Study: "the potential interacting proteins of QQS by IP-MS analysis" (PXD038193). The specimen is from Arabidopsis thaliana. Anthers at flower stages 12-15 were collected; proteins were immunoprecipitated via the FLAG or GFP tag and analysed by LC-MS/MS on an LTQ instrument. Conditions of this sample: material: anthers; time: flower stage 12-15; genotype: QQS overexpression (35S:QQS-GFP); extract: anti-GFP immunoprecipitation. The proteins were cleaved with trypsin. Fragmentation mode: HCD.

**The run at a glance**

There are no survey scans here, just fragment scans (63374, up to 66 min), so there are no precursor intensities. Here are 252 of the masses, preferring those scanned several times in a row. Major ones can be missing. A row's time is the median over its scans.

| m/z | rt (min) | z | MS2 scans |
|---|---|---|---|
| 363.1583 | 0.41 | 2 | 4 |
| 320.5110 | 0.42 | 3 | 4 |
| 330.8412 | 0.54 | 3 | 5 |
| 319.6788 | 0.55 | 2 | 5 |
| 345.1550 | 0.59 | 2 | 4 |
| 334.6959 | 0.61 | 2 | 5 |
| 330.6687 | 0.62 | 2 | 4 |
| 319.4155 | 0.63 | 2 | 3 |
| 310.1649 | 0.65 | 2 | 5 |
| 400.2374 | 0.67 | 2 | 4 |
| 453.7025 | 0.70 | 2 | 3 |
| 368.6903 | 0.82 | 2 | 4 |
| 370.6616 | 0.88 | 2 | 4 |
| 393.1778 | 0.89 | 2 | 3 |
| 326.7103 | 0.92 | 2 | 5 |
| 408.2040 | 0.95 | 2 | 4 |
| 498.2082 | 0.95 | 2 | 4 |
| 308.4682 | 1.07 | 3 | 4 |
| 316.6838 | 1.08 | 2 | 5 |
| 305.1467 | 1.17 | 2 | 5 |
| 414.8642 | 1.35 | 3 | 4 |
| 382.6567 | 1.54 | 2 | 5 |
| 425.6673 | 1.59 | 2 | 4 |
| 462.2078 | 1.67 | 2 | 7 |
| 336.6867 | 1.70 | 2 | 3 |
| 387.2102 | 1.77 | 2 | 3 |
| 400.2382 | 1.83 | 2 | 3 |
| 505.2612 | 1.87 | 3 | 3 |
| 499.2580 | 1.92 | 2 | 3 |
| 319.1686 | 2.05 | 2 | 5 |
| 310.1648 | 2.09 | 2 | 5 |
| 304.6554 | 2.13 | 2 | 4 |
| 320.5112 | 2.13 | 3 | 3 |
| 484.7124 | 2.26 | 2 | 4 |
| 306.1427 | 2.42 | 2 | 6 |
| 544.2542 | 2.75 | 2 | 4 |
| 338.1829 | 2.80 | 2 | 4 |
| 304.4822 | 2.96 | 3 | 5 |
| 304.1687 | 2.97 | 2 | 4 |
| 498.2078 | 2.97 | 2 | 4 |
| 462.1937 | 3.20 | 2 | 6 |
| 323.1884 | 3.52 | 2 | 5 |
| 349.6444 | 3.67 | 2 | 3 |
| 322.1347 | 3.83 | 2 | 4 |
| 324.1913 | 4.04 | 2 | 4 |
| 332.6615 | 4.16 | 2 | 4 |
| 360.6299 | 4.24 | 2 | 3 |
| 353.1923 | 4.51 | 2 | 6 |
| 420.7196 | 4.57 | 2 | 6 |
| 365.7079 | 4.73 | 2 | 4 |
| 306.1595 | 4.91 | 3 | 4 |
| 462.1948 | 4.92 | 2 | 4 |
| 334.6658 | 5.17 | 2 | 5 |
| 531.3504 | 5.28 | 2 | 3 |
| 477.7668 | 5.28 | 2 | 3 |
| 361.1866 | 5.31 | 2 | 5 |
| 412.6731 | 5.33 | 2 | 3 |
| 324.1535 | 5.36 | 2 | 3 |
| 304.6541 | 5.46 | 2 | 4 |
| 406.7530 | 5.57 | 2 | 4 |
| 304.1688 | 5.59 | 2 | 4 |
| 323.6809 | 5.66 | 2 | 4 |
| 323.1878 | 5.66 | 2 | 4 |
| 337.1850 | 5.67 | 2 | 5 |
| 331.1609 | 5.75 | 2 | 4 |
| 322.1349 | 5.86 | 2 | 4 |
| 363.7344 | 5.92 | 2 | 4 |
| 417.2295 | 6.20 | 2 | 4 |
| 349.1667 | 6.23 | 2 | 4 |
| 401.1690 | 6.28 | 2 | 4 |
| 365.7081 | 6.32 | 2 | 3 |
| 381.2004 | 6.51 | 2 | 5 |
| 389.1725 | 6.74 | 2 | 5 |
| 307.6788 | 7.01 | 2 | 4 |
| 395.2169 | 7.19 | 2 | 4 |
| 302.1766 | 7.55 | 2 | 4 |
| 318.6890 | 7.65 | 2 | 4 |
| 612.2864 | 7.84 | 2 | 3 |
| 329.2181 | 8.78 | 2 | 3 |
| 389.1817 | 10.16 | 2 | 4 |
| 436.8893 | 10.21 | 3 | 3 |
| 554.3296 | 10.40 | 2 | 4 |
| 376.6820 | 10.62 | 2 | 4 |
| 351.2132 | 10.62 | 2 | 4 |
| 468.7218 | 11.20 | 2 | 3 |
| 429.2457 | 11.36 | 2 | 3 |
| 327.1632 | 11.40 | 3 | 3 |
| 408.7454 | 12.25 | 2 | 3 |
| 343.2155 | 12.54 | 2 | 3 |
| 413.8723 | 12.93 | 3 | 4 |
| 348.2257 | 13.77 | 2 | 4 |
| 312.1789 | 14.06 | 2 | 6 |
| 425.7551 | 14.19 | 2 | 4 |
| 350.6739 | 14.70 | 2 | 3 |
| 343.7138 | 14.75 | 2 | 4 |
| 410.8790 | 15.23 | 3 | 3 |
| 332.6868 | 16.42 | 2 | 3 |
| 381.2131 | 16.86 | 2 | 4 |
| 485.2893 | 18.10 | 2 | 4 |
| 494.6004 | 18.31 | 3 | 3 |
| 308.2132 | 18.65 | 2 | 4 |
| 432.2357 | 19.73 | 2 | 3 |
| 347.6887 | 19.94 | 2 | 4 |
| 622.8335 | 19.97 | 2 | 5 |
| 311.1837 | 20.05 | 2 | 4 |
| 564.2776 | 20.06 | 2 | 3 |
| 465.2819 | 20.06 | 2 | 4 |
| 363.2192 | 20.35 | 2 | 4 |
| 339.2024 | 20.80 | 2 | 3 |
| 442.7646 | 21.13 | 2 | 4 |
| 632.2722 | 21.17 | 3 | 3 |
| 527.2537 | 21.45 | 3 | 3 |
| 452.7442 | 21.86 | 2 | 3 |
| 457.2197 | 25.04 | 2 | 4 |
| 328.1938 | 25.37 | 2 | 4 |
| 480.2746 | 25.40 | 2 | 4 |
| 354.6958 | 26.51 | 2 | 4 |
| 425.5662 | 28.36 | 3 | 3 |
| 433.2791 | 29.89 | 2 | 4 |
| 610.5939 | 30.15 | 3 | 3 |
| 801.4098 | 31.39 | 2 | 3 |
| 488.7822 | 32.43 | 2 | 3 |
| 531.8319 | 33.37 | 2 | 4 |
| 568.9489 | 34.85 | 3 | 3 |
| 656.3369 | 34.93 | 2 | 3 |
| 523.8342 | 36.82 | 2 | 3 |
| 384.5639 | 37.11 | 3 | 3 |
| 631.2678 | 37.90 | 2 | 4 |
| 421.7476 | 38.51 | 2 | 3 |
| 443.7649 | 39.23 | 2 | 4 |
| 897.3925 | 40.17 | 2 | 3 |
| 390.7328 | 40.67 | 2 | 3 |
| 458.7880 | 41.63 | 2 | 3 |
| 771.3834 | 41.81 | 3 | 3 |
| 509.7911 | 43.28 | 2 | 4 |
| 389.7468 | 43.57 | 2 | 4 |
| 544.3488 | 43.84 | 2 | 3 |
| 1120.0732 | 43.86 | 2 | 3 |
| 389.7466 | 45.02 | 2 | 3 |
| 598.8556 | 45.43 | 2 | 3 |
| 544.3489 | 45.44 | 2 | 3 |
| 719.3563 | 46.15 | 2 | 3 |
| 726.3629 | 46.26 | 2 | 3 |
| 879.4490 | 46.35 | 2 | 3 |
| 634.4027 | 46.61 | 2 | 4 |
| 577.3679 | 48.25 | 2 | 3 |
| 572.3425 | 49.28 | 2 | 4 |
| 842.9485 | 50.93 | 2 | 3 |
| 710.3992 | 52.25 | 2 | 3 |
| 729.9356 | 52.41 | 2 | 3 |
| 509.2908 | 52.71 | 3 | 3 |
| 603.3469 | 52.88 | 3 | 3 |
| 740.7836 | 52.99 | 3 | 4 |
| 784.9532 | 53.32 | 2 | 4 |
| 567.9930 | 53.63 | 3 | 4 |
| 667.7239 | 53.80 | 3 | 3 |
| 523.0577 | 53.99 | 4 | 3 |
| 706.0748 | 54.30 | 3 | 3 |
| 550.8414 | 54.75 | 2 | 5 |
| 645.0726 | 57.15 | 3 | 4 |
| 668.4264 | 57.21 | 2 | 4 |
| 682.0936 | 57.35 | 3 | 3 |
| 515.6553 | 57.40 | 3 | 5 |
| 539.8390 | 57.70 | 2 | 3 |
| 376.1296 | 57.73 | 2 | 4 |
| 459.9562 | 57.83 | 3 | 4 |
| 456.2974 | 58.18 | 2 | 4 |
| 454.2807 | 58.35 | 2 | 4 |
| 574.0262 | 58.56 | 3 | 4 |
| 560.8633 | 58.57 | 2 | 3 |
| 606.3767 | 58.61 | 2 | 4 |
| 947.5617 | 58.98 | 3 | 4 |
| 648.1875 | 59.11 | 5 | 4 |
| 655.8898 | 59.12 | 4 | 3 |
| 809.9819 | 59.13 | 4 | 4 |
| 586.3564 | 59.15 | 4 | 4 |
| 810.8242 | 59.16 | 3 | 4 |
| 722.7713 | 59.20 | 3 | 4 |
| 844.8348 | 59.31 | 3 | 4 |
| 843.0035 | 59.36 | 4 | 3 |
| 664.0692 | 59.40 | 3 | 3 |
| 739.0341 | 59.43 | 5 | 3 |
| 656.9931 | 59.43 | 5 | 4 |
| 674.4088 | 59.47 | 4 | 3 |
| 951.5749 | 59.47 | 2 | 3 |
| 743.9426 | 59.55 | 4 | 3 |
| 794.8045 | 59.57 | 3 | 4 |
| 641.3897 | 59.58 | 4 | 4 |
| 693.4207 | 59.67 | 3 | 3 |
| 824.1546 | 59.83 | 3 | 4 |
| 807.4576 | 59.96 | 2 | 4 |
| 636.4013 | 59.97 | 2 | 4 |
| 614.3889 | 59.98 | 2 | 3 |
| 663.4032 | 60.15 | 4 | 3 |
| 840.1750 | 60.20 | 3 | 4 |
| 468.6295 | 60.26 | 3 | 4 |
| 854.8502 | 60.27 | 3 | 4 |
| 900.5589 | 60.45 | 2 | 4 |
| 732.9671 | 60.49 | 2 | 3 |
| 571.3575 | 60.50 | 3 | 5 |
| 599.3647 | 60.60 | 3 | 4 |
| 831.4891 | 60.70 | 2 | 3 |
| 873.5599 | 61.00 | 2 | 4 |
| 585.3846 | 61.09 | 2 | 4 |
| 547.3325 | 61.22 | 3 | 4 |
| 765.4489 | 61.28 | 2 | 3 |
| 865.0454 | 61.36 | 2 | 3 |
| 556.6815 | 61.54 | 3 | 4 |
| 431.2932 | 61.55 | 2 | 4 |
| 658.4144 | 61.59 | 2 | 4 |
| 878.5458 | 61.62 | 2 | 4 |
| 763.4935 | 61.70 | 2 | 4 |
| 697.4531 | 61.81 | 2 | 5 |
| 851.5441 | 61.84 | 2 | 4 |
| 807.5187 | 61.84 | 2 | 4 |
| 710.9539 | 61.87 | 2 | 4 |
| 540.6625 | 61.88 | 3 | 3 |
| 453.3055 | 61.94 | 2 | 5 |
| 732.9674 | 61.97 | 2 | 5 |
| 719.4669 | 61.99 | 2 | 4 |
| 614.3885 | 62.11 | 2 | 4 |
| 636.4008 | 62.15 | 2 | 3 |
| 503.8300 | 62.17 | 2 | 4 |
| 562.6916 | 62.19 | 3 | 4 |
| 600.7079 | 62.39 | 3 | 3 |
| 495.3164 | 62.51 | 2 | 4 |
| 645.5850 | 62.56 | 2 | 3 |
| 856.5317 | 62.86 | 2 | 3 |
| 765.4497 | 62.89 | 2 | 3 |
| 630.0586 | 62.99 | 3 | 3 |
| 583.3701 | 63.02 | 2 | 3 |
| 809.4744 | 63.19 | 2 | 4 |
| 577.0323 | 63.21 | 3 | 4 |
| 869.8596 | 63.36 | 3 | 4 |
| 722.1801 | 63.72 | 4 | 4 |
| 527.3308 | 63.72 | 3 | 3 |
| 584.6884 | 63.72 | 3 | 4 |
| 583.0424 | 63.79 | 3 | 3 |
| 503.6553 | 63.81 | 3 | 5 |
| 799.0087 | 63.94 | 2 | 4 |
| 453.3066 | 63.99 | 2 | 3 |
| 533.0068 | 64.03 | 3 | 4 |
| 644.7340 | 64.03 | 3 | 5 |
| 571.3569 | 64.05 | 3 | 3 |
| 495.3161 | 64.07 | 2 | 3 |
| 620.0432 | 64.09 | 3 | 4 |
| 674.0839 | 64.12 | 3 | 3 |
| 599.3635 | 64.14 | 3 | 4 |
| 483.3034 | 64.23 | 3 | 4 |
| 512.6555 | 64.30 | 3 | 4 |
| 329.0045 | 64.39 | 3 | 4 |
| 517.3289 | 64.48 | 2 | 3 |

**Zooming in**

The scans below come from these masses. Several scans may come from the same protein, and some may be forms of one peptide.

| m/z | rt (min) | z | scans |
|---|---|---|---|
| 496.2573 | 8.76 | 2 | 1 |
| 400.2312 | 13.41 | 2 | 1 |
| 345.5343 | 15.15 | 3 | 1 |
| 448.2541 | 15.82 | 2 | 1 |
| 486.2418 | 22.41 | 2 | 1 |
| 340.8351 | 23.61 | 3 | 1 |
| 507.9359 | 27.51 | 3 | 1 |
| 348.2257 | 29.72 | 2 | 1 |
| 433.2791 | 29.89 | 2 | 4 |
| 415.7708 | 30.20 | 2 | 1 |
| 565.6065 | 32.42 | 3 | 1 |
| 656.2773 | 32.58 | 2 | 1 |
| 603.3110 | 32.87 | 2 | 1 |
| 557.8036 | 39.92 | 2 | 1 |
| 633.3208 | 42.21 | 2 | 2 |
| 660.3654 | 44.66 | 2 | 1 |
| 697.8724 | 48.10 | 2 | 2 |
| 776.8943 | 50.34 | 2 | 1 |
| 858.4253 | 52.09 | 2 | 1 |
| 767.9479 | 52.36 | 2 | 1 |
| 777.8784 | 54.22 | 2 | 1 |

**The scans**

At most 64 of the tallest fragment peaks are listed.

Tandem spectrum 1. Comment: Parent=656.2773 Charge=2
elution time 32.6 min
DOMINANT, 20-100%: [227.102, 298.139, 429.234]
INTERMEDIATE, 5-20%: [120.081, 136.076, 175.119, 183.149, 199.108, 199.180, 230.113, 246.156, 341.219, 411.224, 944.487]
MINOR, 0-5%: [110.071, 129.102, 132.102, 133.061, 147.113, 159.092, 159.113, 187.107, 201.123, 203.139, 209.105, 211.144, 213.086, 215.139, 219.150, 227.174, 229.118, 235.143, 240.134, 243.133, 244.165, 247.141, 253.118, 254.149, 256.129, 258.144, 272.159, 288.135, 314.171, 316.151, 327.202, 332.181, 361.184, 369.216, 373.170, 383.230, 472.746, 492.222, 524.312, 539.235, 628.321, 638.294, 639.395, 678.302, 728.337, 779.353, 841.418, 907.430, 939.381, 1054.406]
Assigned peaks: y2+ 246.156, y1+ 175.119, y8+ 1054.406, y5+ 678.302, y6+ 779.353, y7+ 939.381, b3+ 258.144, y4+ 492.222, W immonium 159.092, y3+ 361.184, b4+ 373.170, b3-H2O+ 240.134
Candidate: SGLDC[Carbamidomethyl]TWMDAR (90%)
From: Bifunctional aspartokinase/homoserine dehydrogenase 1, chloroplastic (AKHSDH1, Q9SA18)

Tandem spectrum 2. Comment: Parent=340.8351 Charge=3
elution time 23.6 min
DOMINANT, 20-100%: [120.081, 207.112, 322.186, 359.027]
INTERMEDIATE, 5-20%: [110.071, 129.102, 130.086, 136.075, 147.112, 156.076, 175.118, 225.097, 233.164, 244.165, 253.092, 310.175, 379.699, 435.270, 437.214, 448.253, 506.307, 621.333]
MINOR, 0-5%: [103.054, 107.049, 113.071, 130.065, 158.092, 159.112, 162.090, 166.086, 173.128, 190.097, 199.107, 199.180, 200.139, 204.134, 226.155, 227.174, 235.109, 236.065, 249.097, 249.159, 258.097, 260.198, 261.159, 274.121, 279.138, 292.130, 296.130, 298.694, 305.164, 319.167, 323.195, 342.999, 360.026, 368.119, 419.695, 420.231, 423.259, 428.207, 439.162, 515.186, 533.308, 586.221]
Assigned peaks: F immonium 120.081, y2+ 322.186, H immonium 110.071, int DH 253.092, y1+ 175.118, int LF-CO 233.164, y5+ 621.333, y4+ 506.307, y7++ 437.214, y3+ 435.270, y6++ 379.699, int DH-CO 225.097, b4+ 515.186, int DHD 368.119, y7-H2O++ 428.207, b4++ 258.097, y1-NH3+ 158.092, b5+ 586.221, int LF 261.159, a2+ 235.109
Candidate: FDHDALFR (99%)
From: Probable acyl-CoA dehydrogenase IBR3 (IBR3, Q8RWZ3)

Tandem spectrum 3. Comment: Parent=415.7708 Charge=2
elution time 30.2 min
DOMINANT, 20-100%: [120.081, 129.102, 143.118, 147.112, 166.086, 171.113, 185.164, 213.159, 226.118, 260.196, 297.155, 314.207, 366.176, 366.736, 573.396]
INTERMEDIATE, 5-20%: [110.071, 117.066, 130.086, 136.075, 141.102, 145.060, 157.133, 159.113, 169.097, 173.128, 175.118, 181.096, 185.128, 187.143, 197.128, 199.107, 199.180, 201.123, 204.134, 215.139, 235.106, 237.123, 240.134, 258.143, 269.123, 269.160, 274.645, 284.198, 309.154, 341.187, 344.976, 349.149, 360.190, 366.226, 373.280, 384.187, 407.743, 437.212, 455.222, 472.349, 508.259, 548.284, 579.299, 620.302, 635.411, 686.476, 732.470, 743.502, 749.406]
Assigned peaks: y5+ 573.396, y1+ 147.112, y2+ 260.196, y1-H2O+ 129.102, y3+ 373.280, y1-NH3+ 130.086, y4+ 472.349, b2+ 145.060, a2+ 117.066, y6+ 686.476, b3+ 258.143, y7+ 743.502, b3-H2O+ 240.134
Candidate: SGITVILK (99%)
From: Glucose-1-phosphate adenylyltransferase large subunit 1, chloroplastic (ADG2, P55229)

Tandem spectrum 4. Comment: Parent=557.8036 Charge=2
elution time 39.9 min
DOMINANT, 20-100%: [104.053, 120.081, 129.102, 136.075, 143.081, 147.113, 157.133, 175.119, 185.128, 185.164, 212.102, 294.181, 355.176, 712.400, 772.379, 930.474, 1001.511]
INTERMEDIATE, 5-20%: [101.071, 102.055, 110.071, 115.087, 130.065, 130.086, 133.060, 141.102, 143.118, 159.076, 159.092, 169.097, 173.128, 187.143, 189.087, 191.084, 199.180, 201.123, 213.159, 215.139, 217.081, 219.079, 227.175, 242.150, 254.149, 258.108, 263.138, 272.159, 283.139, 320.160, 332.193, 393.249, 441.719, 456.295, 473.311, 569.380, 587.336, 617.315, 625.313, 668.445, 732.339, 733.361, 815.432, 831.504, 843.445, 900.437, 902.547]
Assigned peaks: a2+ 157.133, b2+ 185.128, F immonium 120.081, y8+ 930.474, y1-H2O+ 129.102, Y immonium 136.075, y1+ 147.113, y6+ 712.400, M immonium 104.053, y2+ 294.181, y9+ 1001.511, b3+ 272.159, int SM-CO 191.084, y1-NH3+ 130.086, b3-H2O+ 254.149, y3+ 393.249, int GVY 320.160, y7+ 843.445, int VY 263.138, int SM 219.079, int AS 159.076
Candidate: IASMGVYVFK (99%)
From: Glucose-1-phosphate adenylyltransferase large subunit 1, chloroplastic (ADG2, P55229)

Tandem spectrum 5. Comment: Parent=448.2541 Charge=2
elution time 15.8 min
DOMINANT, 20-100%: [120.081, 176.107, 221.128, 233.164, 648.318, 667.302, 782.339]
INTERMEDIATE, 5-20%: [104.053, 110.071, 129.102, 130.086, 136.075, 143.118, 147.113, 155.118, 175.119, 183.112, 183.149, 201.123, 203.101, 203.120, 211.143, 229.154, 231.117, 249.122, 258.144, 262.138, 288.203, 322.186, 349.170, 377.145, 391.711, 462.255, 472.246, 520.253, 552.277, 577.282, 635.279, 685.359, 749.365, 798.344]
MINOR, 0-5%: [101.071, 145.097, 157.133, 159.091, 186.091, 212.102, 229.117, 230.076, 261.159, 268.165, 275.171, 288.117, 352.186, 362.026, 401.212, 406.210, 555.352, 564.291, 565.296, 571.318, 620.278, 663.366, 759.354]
Assigned peaks: a2+ 183.149, y1+ 175.119, b2+ 211.143, y7++ 391.711, y6+ 685.359, y4+ 472.246, y3+ 401.212, y5+ 571.318
Candidate: LPNVAPER (90%)
From: Probable acyl-CoA dehydrogenase IBR3 (IBR3, Q8RWZ3)

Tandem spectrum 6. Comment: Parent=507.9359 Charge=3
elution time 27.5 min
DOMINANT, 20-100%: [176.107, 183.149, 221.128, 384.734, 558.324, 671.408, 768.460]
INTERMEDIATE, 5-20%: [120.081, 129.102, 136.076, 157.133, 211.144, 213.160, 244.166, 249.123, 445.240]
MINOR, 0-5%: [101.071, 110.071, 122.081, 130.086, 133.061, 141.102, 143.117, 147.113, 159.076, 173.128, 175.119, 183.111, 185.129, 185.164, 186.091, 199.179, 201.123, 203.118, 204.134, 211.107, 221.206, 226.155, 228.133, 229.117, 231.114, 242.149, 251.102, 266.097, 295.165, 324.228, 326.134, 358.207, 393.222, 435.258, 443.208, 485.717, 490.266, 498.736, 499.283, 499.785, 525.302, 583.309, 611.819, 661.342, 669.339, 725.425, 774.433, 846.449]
Assigned peaks: a2+ 157.133, y1-H2O+ 129.102, y1+ 147.113, y2+ 204.134, b2+ 185.129, y12++ 611.819, y4-NH3++ 201.123, y7+ 725.425, y11++ 583.309, y1-NH3+ 130.086, y13++ 669.339, H immonium 110.071
Candidate: IADGPDEVHLGTIGK (90%)
From: Probable acyl-CoA dehydrogenase IBR3 (IBR3, Q8RWZ3)
Probably mixed in: FTPLLSNPK (2+), giving y2+ 244.166, b2+ 249.123, y3+ 358.207, y4+ 445.240, y5+ 558.324, y6+ 671.408, y7+ 768.460

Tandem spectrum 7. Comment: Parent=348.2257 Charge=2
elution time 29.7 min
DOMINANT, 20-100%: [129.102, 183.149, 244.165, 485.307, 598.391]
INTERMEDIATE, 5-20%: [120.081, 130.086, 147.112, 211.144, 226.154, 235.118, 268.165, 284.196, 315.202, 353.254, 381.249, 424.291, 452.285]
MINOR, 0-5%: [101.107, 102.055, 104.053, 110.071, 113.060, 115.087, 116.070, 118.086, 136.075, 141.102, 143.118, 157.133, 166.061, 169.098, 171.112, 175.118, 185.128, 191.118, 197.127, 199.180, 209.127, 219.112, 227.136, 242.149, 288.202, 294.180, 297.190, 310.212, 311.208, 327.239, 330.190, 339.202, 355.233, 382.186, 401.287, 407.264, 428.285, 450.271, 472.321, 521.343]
Assigned peaks: y2+ 244.165, a2+ 183.149, y5+ 485.307, y6+ 598.391, y1-H2O+ 129.102, y2-H2O+ 226.154, y1+ 147.112, y3+ 315.202, b2+ 211.144, b5+ 452.285, b3+ 268.165, a5+ 424.291, b4+ 381.249, y1-NH3+ 130.086, int LGL 284.196, a4+ 353.254, int GLAP 339.202, int LG 171.112, int GLA 242.149, int LA-CO 157.133, int LGLA 355.233, y4+ 428.285, K immonium 101.107, int AP 169.098, y2-NH3+ 227.136, int LG-CO 143.118, int AP-CO 141.102, y3-H2O+ 297.190, int LA 185.128
Candidate: PLGLAPK (99%)
From: Large ribosomal subunit protein uL11z (RPL12A, P50883) (or a close relative)

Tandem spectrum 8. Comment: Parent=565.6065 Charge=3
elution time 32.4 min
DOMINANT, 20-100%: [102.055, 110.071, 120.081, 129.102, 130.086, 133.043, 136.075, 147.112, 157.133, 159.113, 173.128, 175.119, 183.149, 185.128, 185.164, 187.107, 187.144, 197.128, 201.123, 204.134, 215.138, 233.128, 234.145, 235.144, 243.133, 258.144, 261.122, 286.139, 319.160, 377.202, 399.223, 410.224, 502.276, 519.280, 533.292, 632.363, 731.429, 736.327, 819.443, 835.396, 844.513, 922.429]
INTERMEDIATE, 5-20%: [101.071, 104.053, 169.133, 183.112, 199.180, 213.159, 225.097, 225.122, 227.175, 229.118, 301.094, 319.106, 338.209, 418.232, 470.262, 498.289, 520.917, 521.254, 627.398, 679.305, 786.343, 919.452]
Assigned peaks: y7+ 736.327, a2+ 215.138, y1-H2O+ 129.102, y1+ 147.112, y2+ 204.134, y9+ 922.429, y3+ 319.160, y5+ 519.280, y2-NH3+ 187.107, C(cam) immonium 133.043, b2+ 243.133, y8+ 835.396, y1-NH3+ 130.086, a1+ 102.055, y6+ 679.305, int GTC[Carbamidomethyl] 319.106, b3-H2O+ 338.209, y4+ 418.232, int GTC[Carbamidomethyl]-H2O 301.094, b2-H2O+ 225.122
Candidate: EILGTC[Carbamidomethyl]VSVGC[Carbamidomethyl]TVDGK (99%)
From: Large ribosomal subunit protein uL11z (RPL12A, P50883) (or a close relative)

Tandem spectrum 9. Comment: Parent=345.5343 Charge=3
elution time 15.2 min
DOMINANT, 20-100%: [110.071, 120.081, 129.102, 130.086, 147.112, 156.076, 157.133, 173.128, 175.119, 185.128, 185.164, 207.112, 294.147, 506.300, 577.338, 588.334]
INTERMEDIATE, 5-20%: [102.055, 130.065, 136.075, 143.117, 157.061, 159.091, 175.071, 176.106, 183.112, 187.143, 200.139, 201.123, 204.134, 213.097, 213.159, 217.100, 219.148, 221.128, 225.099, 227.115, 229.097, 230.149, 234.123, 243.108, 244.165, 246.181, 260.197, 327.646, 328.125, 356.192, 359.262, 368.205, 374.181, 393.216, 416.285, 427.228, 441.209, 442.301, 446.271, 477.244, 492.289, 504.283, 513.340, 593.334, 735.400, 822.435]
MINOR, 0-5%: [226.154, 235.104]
Assigned peaks: F immonium 120.081, y1-H2O+ 129.102, a2+ 185.164, y1+ 147.112, y5+ 588.334, y1-NH3+ 130.086, y2+ 244.165, b2+ 213.159, y7+ 822.435, y6+ 735.400, y6++ 368.205, E immonium 102.055, y2-H2O+ 226.154
Candidate: VISFSEKPK (99%)
From: Glucose-1-phosphate adenylyltransferase large subunit 1, chloroplastic (ADG2, P55229)

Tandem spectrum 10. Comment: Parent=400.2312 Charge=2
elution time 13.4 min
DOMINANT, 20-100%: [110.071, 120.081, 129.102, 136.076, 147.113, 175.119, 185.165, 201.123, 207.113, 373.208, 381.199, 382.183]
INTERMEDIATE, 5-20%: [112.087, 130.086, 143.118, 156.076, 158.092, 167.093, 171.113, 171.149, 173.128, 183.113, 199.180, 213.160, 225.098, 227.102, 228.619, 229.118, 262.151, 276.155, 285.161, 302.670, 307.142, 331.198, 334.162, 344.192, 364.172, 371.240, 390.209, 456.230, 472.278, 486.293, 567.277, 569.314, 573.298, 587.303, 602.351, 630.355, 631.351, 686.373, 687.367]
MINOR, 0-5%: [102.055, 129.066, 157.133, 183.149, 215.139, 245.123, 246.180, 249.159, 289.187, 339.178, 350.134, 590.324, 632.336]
Assigned peaks: a2+ 185.165, y3+ 373.208, y1-H2O+ 129.102, y1+ 147.113, y5+ 587.303, y1-NH3+ 130.086, y4+ 472.278, y6+ 686.373, b2+ 213.160, y2+ 276.155, E immonium 102.055
Candidate: LVDVPEK (99%)
From: Conserved oligomeric Golgi complex subunit 7 (COG7, Q9FGN0)

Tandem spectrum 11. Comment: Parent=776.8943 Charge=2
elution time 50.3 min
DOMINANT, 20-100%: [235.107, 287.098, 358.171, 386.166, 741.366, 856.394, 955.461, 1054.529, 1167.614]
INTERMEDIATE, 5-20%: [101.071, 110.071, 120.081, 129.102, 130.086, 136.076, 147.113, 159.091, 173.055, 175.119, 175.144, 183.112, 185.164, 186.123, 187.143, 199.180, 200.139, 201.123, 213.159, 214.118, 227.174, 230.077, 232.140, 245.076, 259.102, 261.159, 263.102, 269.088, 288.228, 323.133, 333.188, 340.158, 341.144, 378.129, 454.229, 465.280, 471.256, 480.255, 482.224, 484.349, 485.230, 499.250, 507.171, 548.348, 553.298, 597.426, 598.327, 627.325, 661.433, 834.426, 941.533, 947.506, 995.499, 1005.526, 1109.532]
Assigned peaks: y9+ 1054.529, b3+ 287.098, a4+ 358.171, y10+ 1167.614, b4+ 386.166, y8+ 955.461, y7+ 856.394, y6+ 741.366, F immonium 120.081, b5+ 499.250, int NV-CO 186.123, b5-NH3+ 482.224, b2+ 173.055, int NV 214.118, int VI 213.159, y4+ 480.255, int VI-CO 185.164, y3+ 333.188, y2+ 232.140, a3+ 259.102, a5+ 471.256, b3-H2O+ 269.088, y1+ 175.119, int DN 230.077, y5+ 627.325
Candidate: GDNVIVVDNFFTGR (99%)
From: UDP-glucuronic acid decarboxylase 4 (UXS4, Q8S8T4)

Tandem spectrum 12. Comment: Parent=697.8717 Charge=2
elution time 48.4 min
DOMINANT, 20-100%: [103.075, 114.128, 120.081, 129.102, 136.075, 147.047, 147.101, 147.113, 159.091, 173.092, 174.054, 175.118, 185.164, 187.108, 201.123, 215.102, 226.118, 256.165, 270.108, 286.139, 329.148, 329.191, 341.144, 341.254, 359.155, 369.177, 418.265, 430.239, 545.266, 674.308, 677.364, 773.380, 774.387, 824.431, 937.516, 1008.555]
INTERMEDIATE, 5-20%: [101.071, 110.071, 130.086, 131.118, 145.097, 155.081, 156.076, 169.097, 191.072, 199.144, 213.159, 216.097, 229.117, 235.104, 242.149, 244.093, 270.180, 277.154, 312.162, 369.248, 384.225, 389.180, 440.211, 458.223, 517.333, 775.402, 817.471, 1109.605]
Assigned peaks: y7+ 824.431, b2+ 215.102, F immonium 120.081, y8+ 937.516, y9+ 1008.555, b3+ 286.139, y6+ 677.364, int DATA 359.155, y4+ 418.265, a2+ 187.108, y1-H2O+ 129.102, y1+ 147.113, b4-H2O+ 369.177, b5-H2O+ 440.211, y10+ 1109.605, y5+ 517.333, y1-NH3+ 130.086, b5+ 458.223
Candidate: VDATAIFC[Carbamidomethyl]VGTIK (99%)
From: DNA-directed RNA polymerase II subunit 7 (NRPB7, P38421)

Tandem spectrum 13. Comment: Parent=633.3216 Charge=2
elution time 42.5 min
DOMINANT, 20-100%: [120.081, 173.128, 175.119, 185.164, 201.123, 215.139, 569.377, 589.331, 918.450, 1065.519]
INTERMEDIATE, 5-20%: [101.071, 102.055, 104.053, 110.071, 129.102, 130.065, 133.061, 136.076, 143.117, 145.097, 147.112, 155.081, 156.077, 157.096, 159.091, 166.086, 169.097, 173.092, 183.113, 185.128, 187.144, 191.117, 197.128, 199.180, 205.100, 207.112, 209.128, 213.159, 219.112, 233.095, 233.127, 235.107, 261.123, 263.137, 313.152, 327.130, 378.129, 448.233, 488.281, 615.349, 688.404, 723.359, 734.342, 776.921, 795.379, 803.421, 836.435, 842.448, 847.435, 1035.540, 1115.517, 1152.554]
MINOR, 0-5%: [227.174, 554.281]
Assigned peaks: F immonium 120.081, y1+ 175.119, b2+ 201.123, y5+ 589.331, a2+ 173.128, y8+ 918.450, y9+ 1065.519, y10+ 1152.554, y7+ 803.421, y6+ 688.404, int FDD 378.129, E immonium 102.055, b2-H2O+ 183.113, y4+ 488.281
Candidate: ISFDDVTEIAR (99%)
From: Large ribosomal subunit protein uL11z (RPL12A, P50883) (or a close relative)

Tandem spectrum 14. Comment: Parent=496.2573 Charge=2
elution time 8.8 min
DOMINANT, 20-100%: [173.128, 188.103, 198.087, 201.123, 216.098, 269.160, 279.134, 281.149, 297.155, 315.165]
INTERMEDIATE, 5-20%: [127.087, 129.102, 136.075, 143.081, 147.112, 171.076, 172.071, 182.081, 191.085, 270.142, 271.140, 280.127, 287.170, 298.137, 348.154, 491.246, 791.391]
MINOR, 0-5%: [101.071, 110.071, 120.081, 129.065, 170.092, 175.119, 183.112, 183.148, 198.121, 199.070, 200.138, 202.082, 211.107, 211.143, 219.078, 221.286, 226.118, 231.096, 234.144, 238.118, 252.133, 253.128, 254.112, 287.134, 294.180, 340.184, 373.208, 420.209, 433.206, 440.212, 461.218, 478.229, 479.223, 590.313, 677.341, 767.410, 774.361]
Assigned peaks: b3-H2O+ 297.155, a2+ 173.128, b3+ 315.165, b2+ 201.123, y5+ 491.246, y8+ 791.391, y1-H2O+ 129.102, a3+ 287.170, y1+ 147.112, b3-NH3+ 298.137, b2-H2O+ 183.112, y7+ 677.341, y2+ 234.144, y6+ 590.313, y4+ 420.209, y8-NH3+ 774.361
Candidate: SLNSVAGESK (99%)
From: Glucose-1-phosphate adenylyltransferase large subunit 1, chloroplastic (ADG2, P55229)

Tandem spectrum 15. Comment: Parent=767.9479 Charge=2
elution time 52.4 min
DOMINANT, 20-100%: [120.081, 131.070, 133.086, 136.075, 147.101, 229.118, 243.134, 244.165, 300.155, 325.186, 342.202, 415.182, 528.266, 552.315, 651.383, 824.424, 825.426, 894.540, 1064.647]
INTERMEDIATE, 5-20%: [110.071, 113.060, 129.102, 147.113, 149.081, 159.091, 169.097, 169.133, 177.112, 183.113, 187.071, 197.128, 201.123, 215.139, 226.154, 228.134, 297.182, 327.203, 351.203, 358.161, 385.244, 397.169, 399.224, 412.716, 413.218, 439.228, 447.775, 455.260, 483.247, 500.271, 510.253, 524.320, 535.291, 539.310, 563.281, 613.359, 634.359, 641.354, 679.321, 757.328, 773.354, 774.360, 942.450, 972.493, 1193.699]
Assigned peaks: y8+ 894.540, y2+ 244.165, int PVQNLV 651.383, b2+ 229.118, int PVQNL 552.315, b5+ 528.266, int LEG 300.155, int PVQ 325.186, int DLEG 415.182, y10+ 1064.647, b3+ 342.202, a2+ 201.123, y1-H2O+ 129.102, y1+ 147.113, b5-H2O+ 510.253, a5+ 500.271, int DLE 358.161, int PVQN 439.228, int VQNL 455.260, a6+ 613.359, b6+ 641.354, y2-H2O+ 226.154, y8++ 447.775, int NLV 327.203, y10-NH3++ 524.320, y11+ 1193.699
Candidate: LDLEGLPVQNLVPK (99%)
From: Bifunctional aspartokinase/homoserine dehydrogenase 1, chloroplastic (AKHSDH1, Q9SA18)

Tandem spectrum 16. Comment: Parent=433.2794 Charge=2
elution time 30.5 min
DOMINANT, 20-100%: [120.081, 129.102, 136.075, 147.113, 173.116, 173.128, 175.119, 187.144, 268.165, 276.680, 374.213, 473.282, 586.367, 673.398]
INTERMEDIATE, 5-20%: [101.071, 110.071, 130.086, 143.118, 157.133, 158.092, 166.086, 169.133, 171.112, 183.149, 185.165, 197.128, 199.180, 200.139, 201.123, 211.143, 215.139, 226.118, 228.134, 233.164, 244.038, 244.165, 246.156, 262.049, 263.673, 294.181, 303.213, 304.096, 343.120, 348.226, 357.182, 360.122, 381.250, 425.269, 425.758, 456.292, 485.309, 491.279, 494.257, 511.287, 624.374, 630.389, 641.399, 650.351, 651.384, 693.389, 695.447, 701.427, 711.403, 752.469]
Relative to scan 7, the neutral mass is about 170.11 Da heavier. The peaks in common include scan 7's y1+, y2+ and y5+. Moved by the same mass: scan 7's b2+ to 381.250 (b4+ here).
Assigned peaks: y1-H2O+ 129.102, b3+ 268.165, y1+ 147.113, y2+ 244.165, y7++ 348.226, y7+ 695.447, y1-NH3+ 130.086, a2+ 143.118, b4+ 381.250, y8+ 752.469, b8-H2O+ 701.427, y5+ 485.309, b2+ 171.112
Candidate: IGPLGLAPK (99%)
From: Large ribosomal subunit protein uL11z (RPL12A, P50883) (or a close relative)
Probably mixed in: DKPVALSIVQAR (3+), giving y1+ 175.119, y2+ 246.156, y3+ 374.213, y4+ 473.282, b5+ 511.287, y5+ 586.367, b6+ 624.374, y6+ 673.398, b7+ 711.403

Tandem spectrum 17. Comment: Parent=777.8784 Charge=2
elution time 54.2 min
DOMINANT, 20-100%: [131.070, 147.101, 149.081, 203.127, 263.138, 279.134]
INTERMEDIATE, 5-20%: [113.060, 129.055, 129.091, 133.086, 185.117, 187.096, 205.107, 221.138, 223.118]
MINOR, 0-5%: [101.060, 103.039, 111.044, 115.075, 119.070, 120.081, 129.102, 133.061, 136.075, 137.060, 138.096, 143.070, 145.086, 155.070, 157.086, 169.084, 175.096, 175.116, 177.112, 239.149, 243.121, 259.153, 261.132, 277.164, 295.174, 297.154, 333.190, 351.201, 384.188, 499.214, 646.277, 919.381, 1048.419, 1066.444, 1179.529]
Assigned peaks: y2+ 263.138, b10+ 1066.444, F immonium 120.081, b11+ 1179.529, b6+ 646.277, b9-H2O+ 919.381, b10-H2O+ 1048.419
Candidate: FPTANDFGSEIIPF (75%)
From: Glucose-1-phosphate adenylyltransferase large subunit 1, chloroplastic (ADG2, P55229), if the peptide is right

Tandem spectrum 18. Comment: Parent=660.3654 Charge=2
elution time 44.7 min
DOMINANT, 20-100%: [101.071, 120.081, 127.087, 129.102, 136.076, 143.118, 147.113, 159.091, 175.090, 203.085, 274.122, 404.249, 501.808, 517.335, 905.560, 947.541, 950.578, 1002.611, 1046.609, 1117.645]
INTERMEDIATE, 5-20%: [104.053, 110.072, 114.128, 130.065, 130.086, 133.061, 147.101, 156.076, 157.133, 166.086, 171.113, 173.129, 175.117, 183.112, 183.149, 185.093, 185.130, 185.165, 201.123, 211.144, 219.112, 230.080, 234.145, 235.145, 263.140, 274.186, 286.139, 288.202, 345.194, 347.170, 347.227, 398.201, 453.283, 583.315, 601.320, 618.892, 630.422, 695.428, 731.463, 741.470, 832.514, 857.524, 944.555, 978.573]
Assigned peaks: b2+ 203.085, a2+ 175.090, b3+ 274.122, y9+ 947.541, int AV-CO 143.118, y11+ 1117.645, y4+ 404.249, y5+ 517.335, y10+ 1046.609, y1+ 147.113, y1-H2O+ 129.102, int AV 171.113, y8+ 832.514, y2+ 234.145, M immonium 104.053, int LS 201.123, y6+ 630.422, y7+ 731.463, y3+ 347.227, int LS-CO 173.129, y1-NH3+ 130.086, int LS-H2O 183.112, int AVD 286.139
Candidate: AMAVDTTILGLSK (99%)
From: Glucose-1-phosphate adenylyltransferase large subunit 1, chloroplastic (ADG2, P55229)

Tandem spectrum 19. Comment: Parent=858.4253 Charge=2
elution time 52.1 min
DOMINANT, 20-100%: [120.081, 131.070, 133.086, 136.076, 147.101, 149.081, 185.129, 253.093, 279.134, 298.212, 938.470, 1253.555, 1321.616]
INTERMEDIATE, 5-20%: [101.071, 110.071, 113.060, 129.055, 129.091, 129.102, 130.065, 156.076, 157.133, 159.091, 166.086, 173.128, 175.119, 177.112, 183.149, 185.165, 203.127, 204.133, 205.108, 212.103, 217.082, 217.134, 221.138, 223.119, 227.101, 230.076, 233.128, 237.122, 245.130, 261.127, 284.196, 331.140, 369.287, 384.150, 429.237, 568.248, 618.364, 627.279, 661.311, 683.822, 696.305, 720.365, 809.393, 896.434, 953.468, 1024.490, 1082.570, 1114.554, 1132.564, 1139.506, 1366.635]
Assigned peaks: int IIA 298.212, b2+ 253.093, F immonium 120.081, b12+ 1253.555, b13++ 683.822, b12++ 627.279, y1+ 166.086, b7+ 809.393, y2+ 237.122, b6+ 696.305, b13+ 1366.635, Q immonium 101.071, b8+ 896.434, H immonium 110.071, b11+ 1139.506, b10+ 1024.490, b5+ 568.248
Candidate: DHPFAQLSGADNIIAF (99%)
From: Bifunctional aspartokinase/homoserine dehydrogenase 1, chloroplastic (AKHSDH1, Q9SA18)

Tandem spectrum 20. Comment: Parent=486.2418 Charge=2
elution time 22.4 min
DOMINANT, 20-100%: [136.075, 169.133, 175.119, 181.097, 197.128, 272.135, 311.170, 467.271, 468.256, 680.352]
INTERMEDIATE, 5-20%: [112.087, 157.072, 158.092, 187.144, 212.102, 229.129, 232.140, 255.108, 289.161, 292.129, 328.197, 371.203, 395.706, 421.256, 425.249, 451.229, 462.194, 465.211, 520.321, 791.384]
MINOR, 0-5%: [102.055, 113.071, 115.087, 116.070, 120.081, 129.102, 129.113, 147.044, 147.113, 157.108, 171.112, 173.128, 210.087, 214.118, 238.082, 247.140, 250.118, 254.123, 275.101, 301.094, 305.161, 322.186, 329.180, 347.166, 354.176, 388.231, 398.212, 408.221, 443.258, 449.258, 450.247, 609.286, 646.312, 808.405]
Assigned peaks: y1+ 175.119, Y immonium 136.075, y5+ 680.352, R-NH3 immonium 112.087, y1-NH3+ 158.092, y3+ 421.256, b2+ 292.129, y4+ 520.321, y6-NH3+ 791.384, F immonium 120.081, y1-H2O+ 157.108, y2+ 322.186, b2-NH3+ 275.101, y6+ 808.405, R immonium 129.113, y2-NH3+ 305.161
Candidate: YQC[Carbamidomethyl]VVFR (99%)
From: DNA-directed RNA polymerase II subunit 7 (NRPB7, P38421)

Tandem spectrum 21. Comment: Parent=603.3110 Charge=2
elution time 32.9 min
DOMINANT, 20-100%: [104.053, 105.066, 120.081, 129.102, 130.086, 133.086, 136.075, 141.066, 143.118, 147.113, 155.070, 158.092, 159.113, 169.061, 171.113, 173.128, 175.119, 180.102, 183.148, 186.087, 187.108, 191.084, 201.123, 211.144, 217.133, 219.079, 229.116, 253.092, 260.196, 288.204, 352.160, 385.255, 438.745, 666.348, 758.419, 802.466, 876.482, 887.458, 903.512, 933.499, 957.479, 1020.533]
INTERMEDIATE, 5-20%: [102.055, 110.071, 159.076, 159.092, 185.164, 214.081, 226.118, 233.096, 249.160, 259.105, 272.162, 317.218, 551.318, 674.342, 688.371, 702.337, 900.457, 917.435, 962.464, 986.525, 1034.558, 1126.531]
Assigned peaks: y1+ 147.113, b2+ 186.087, Y immonium 136.075, y1-H2O+ 129.102, y7+ 876.482, y9+ 1020.533, b2-NH3+ 169.061, y1-NH3+ 130.086, y7++ 438.745, y2+ 260.196, y8+ 933.499, y5+ 666.348, a2+ 158.092, y4+ 551.318, int NSG 259.105
Candidate: ANSGPLDQYLK (99%)
From: Bifunctional aspartokinase/homoserine dehydrogenase 1, chloroplastic (AKHSDH1, Q9SA18) (or a close relative)

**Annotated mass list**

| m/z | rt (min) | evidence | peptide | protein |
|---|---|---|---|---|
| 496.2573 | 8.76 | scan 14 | SLNSVAGESK | ADG2 |
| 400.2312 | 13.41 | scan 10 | LVDVPEK | COG7 |
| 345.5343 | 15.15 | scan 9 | VISFSEKPK | ADG2 |
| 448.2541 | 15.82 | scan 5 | LPNVAPER | IBR3 |
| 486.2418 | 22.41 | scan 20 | YQC[Carbamidomethyl]VVFR | NRPB7 |
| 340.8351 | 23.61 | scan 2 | FDHDALFR | IBR3 |
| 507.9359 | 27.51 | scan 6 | IADGPDEVHLGTIGK | IBR3 |
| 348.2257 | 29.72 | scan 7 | PLGLAPK | RPL12A (or a close relative) |
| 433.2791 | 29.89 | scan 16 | IGPLGLAPK | RPL12A (or a close relative) |
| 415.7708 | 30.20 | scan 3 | SGITVILK | ADG2 |
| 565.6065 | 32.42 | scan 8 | EILGTC[Carbamidomethyl]VSVGC[Carbamidomethyl]TVDGK | RPL12A (or a close relative) |
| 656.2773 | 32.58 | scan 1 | SGLDC[Carbamidomethyl]TWMDAR | AKHSDH1 |
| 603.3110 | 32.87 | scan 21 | ANSGPLDQYLK | AKHSDH1 (or a close relative) |
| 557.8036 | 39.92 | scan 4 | IASMGVYVFK | ADG2 |
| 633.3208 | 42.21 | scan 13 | ISFDDVTEIAR | RPL12A (or a close relative) |
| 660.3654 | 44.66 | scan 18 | AMAVDTTILGLSK | ADG2 |
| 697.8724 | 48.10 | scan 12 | VDATAIFC[Carbamidomethyl]VGTIK | NRPB7 |
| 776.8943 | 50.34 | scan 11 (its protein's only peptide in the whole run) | GDNVIVVDNFFTGR | UXS4 (rests on one peptide) |
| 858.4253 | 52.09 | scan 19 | DHPFAQLSGADNIIAF | AKHSDH1 |
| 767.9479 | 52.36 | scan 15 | LDLEGLPVQNLVPK | AKHSDH1 |
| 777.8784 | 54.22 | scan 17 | FPTANDFGSEIIPF (uncertain) | ADG2, if the peptide is right |

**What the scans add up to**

- Scans 1, 15, 19 and 21: 4 peptides of Bifunctional aspartokinase/homoserine dehydrogenase 1, chloroplastic (AKHSDH1, Q9SA18). These scans cover residues 221-231, 670-680, 783-796 and 855-870 of its 911 residues. 1 of the peptides could also come from a close relative.
- Scans 2, 5 and 6: 3 peptides of Probable acyl-CoA dehydrogenase IBR3 (IBR3, Q8RWZ3). These scans cover residues 18-25, 136-143 and 801-815 of its 824 residues.
- Scans 3, 4, 9, 14 and 18: 5 peptides of Glucose-1-phosphate adenylyltransferase large subunit 1, chloroplastic (ADG2, P55229). These scans cover residues 67-76, 265-273, 279-291, 300-309 and 505-512 of its 522 residues. Scan 17 may belong here too.
- Scans 7, 8, 13 and 16: 4 peptides of Large ribosomal subunit protein uL11z (RPL12A, P50883). These scans cover residues 32-40, 105-115 and 132-147 of its 166 residues. Each could also come from a close relative.
- Scans 12 and 20: 2 peptides of DNA-directed RNA polymerase II subunit 7 (NRPB7, P38421). These scans cover residues 72-78 and 151-163 of its 176 residues.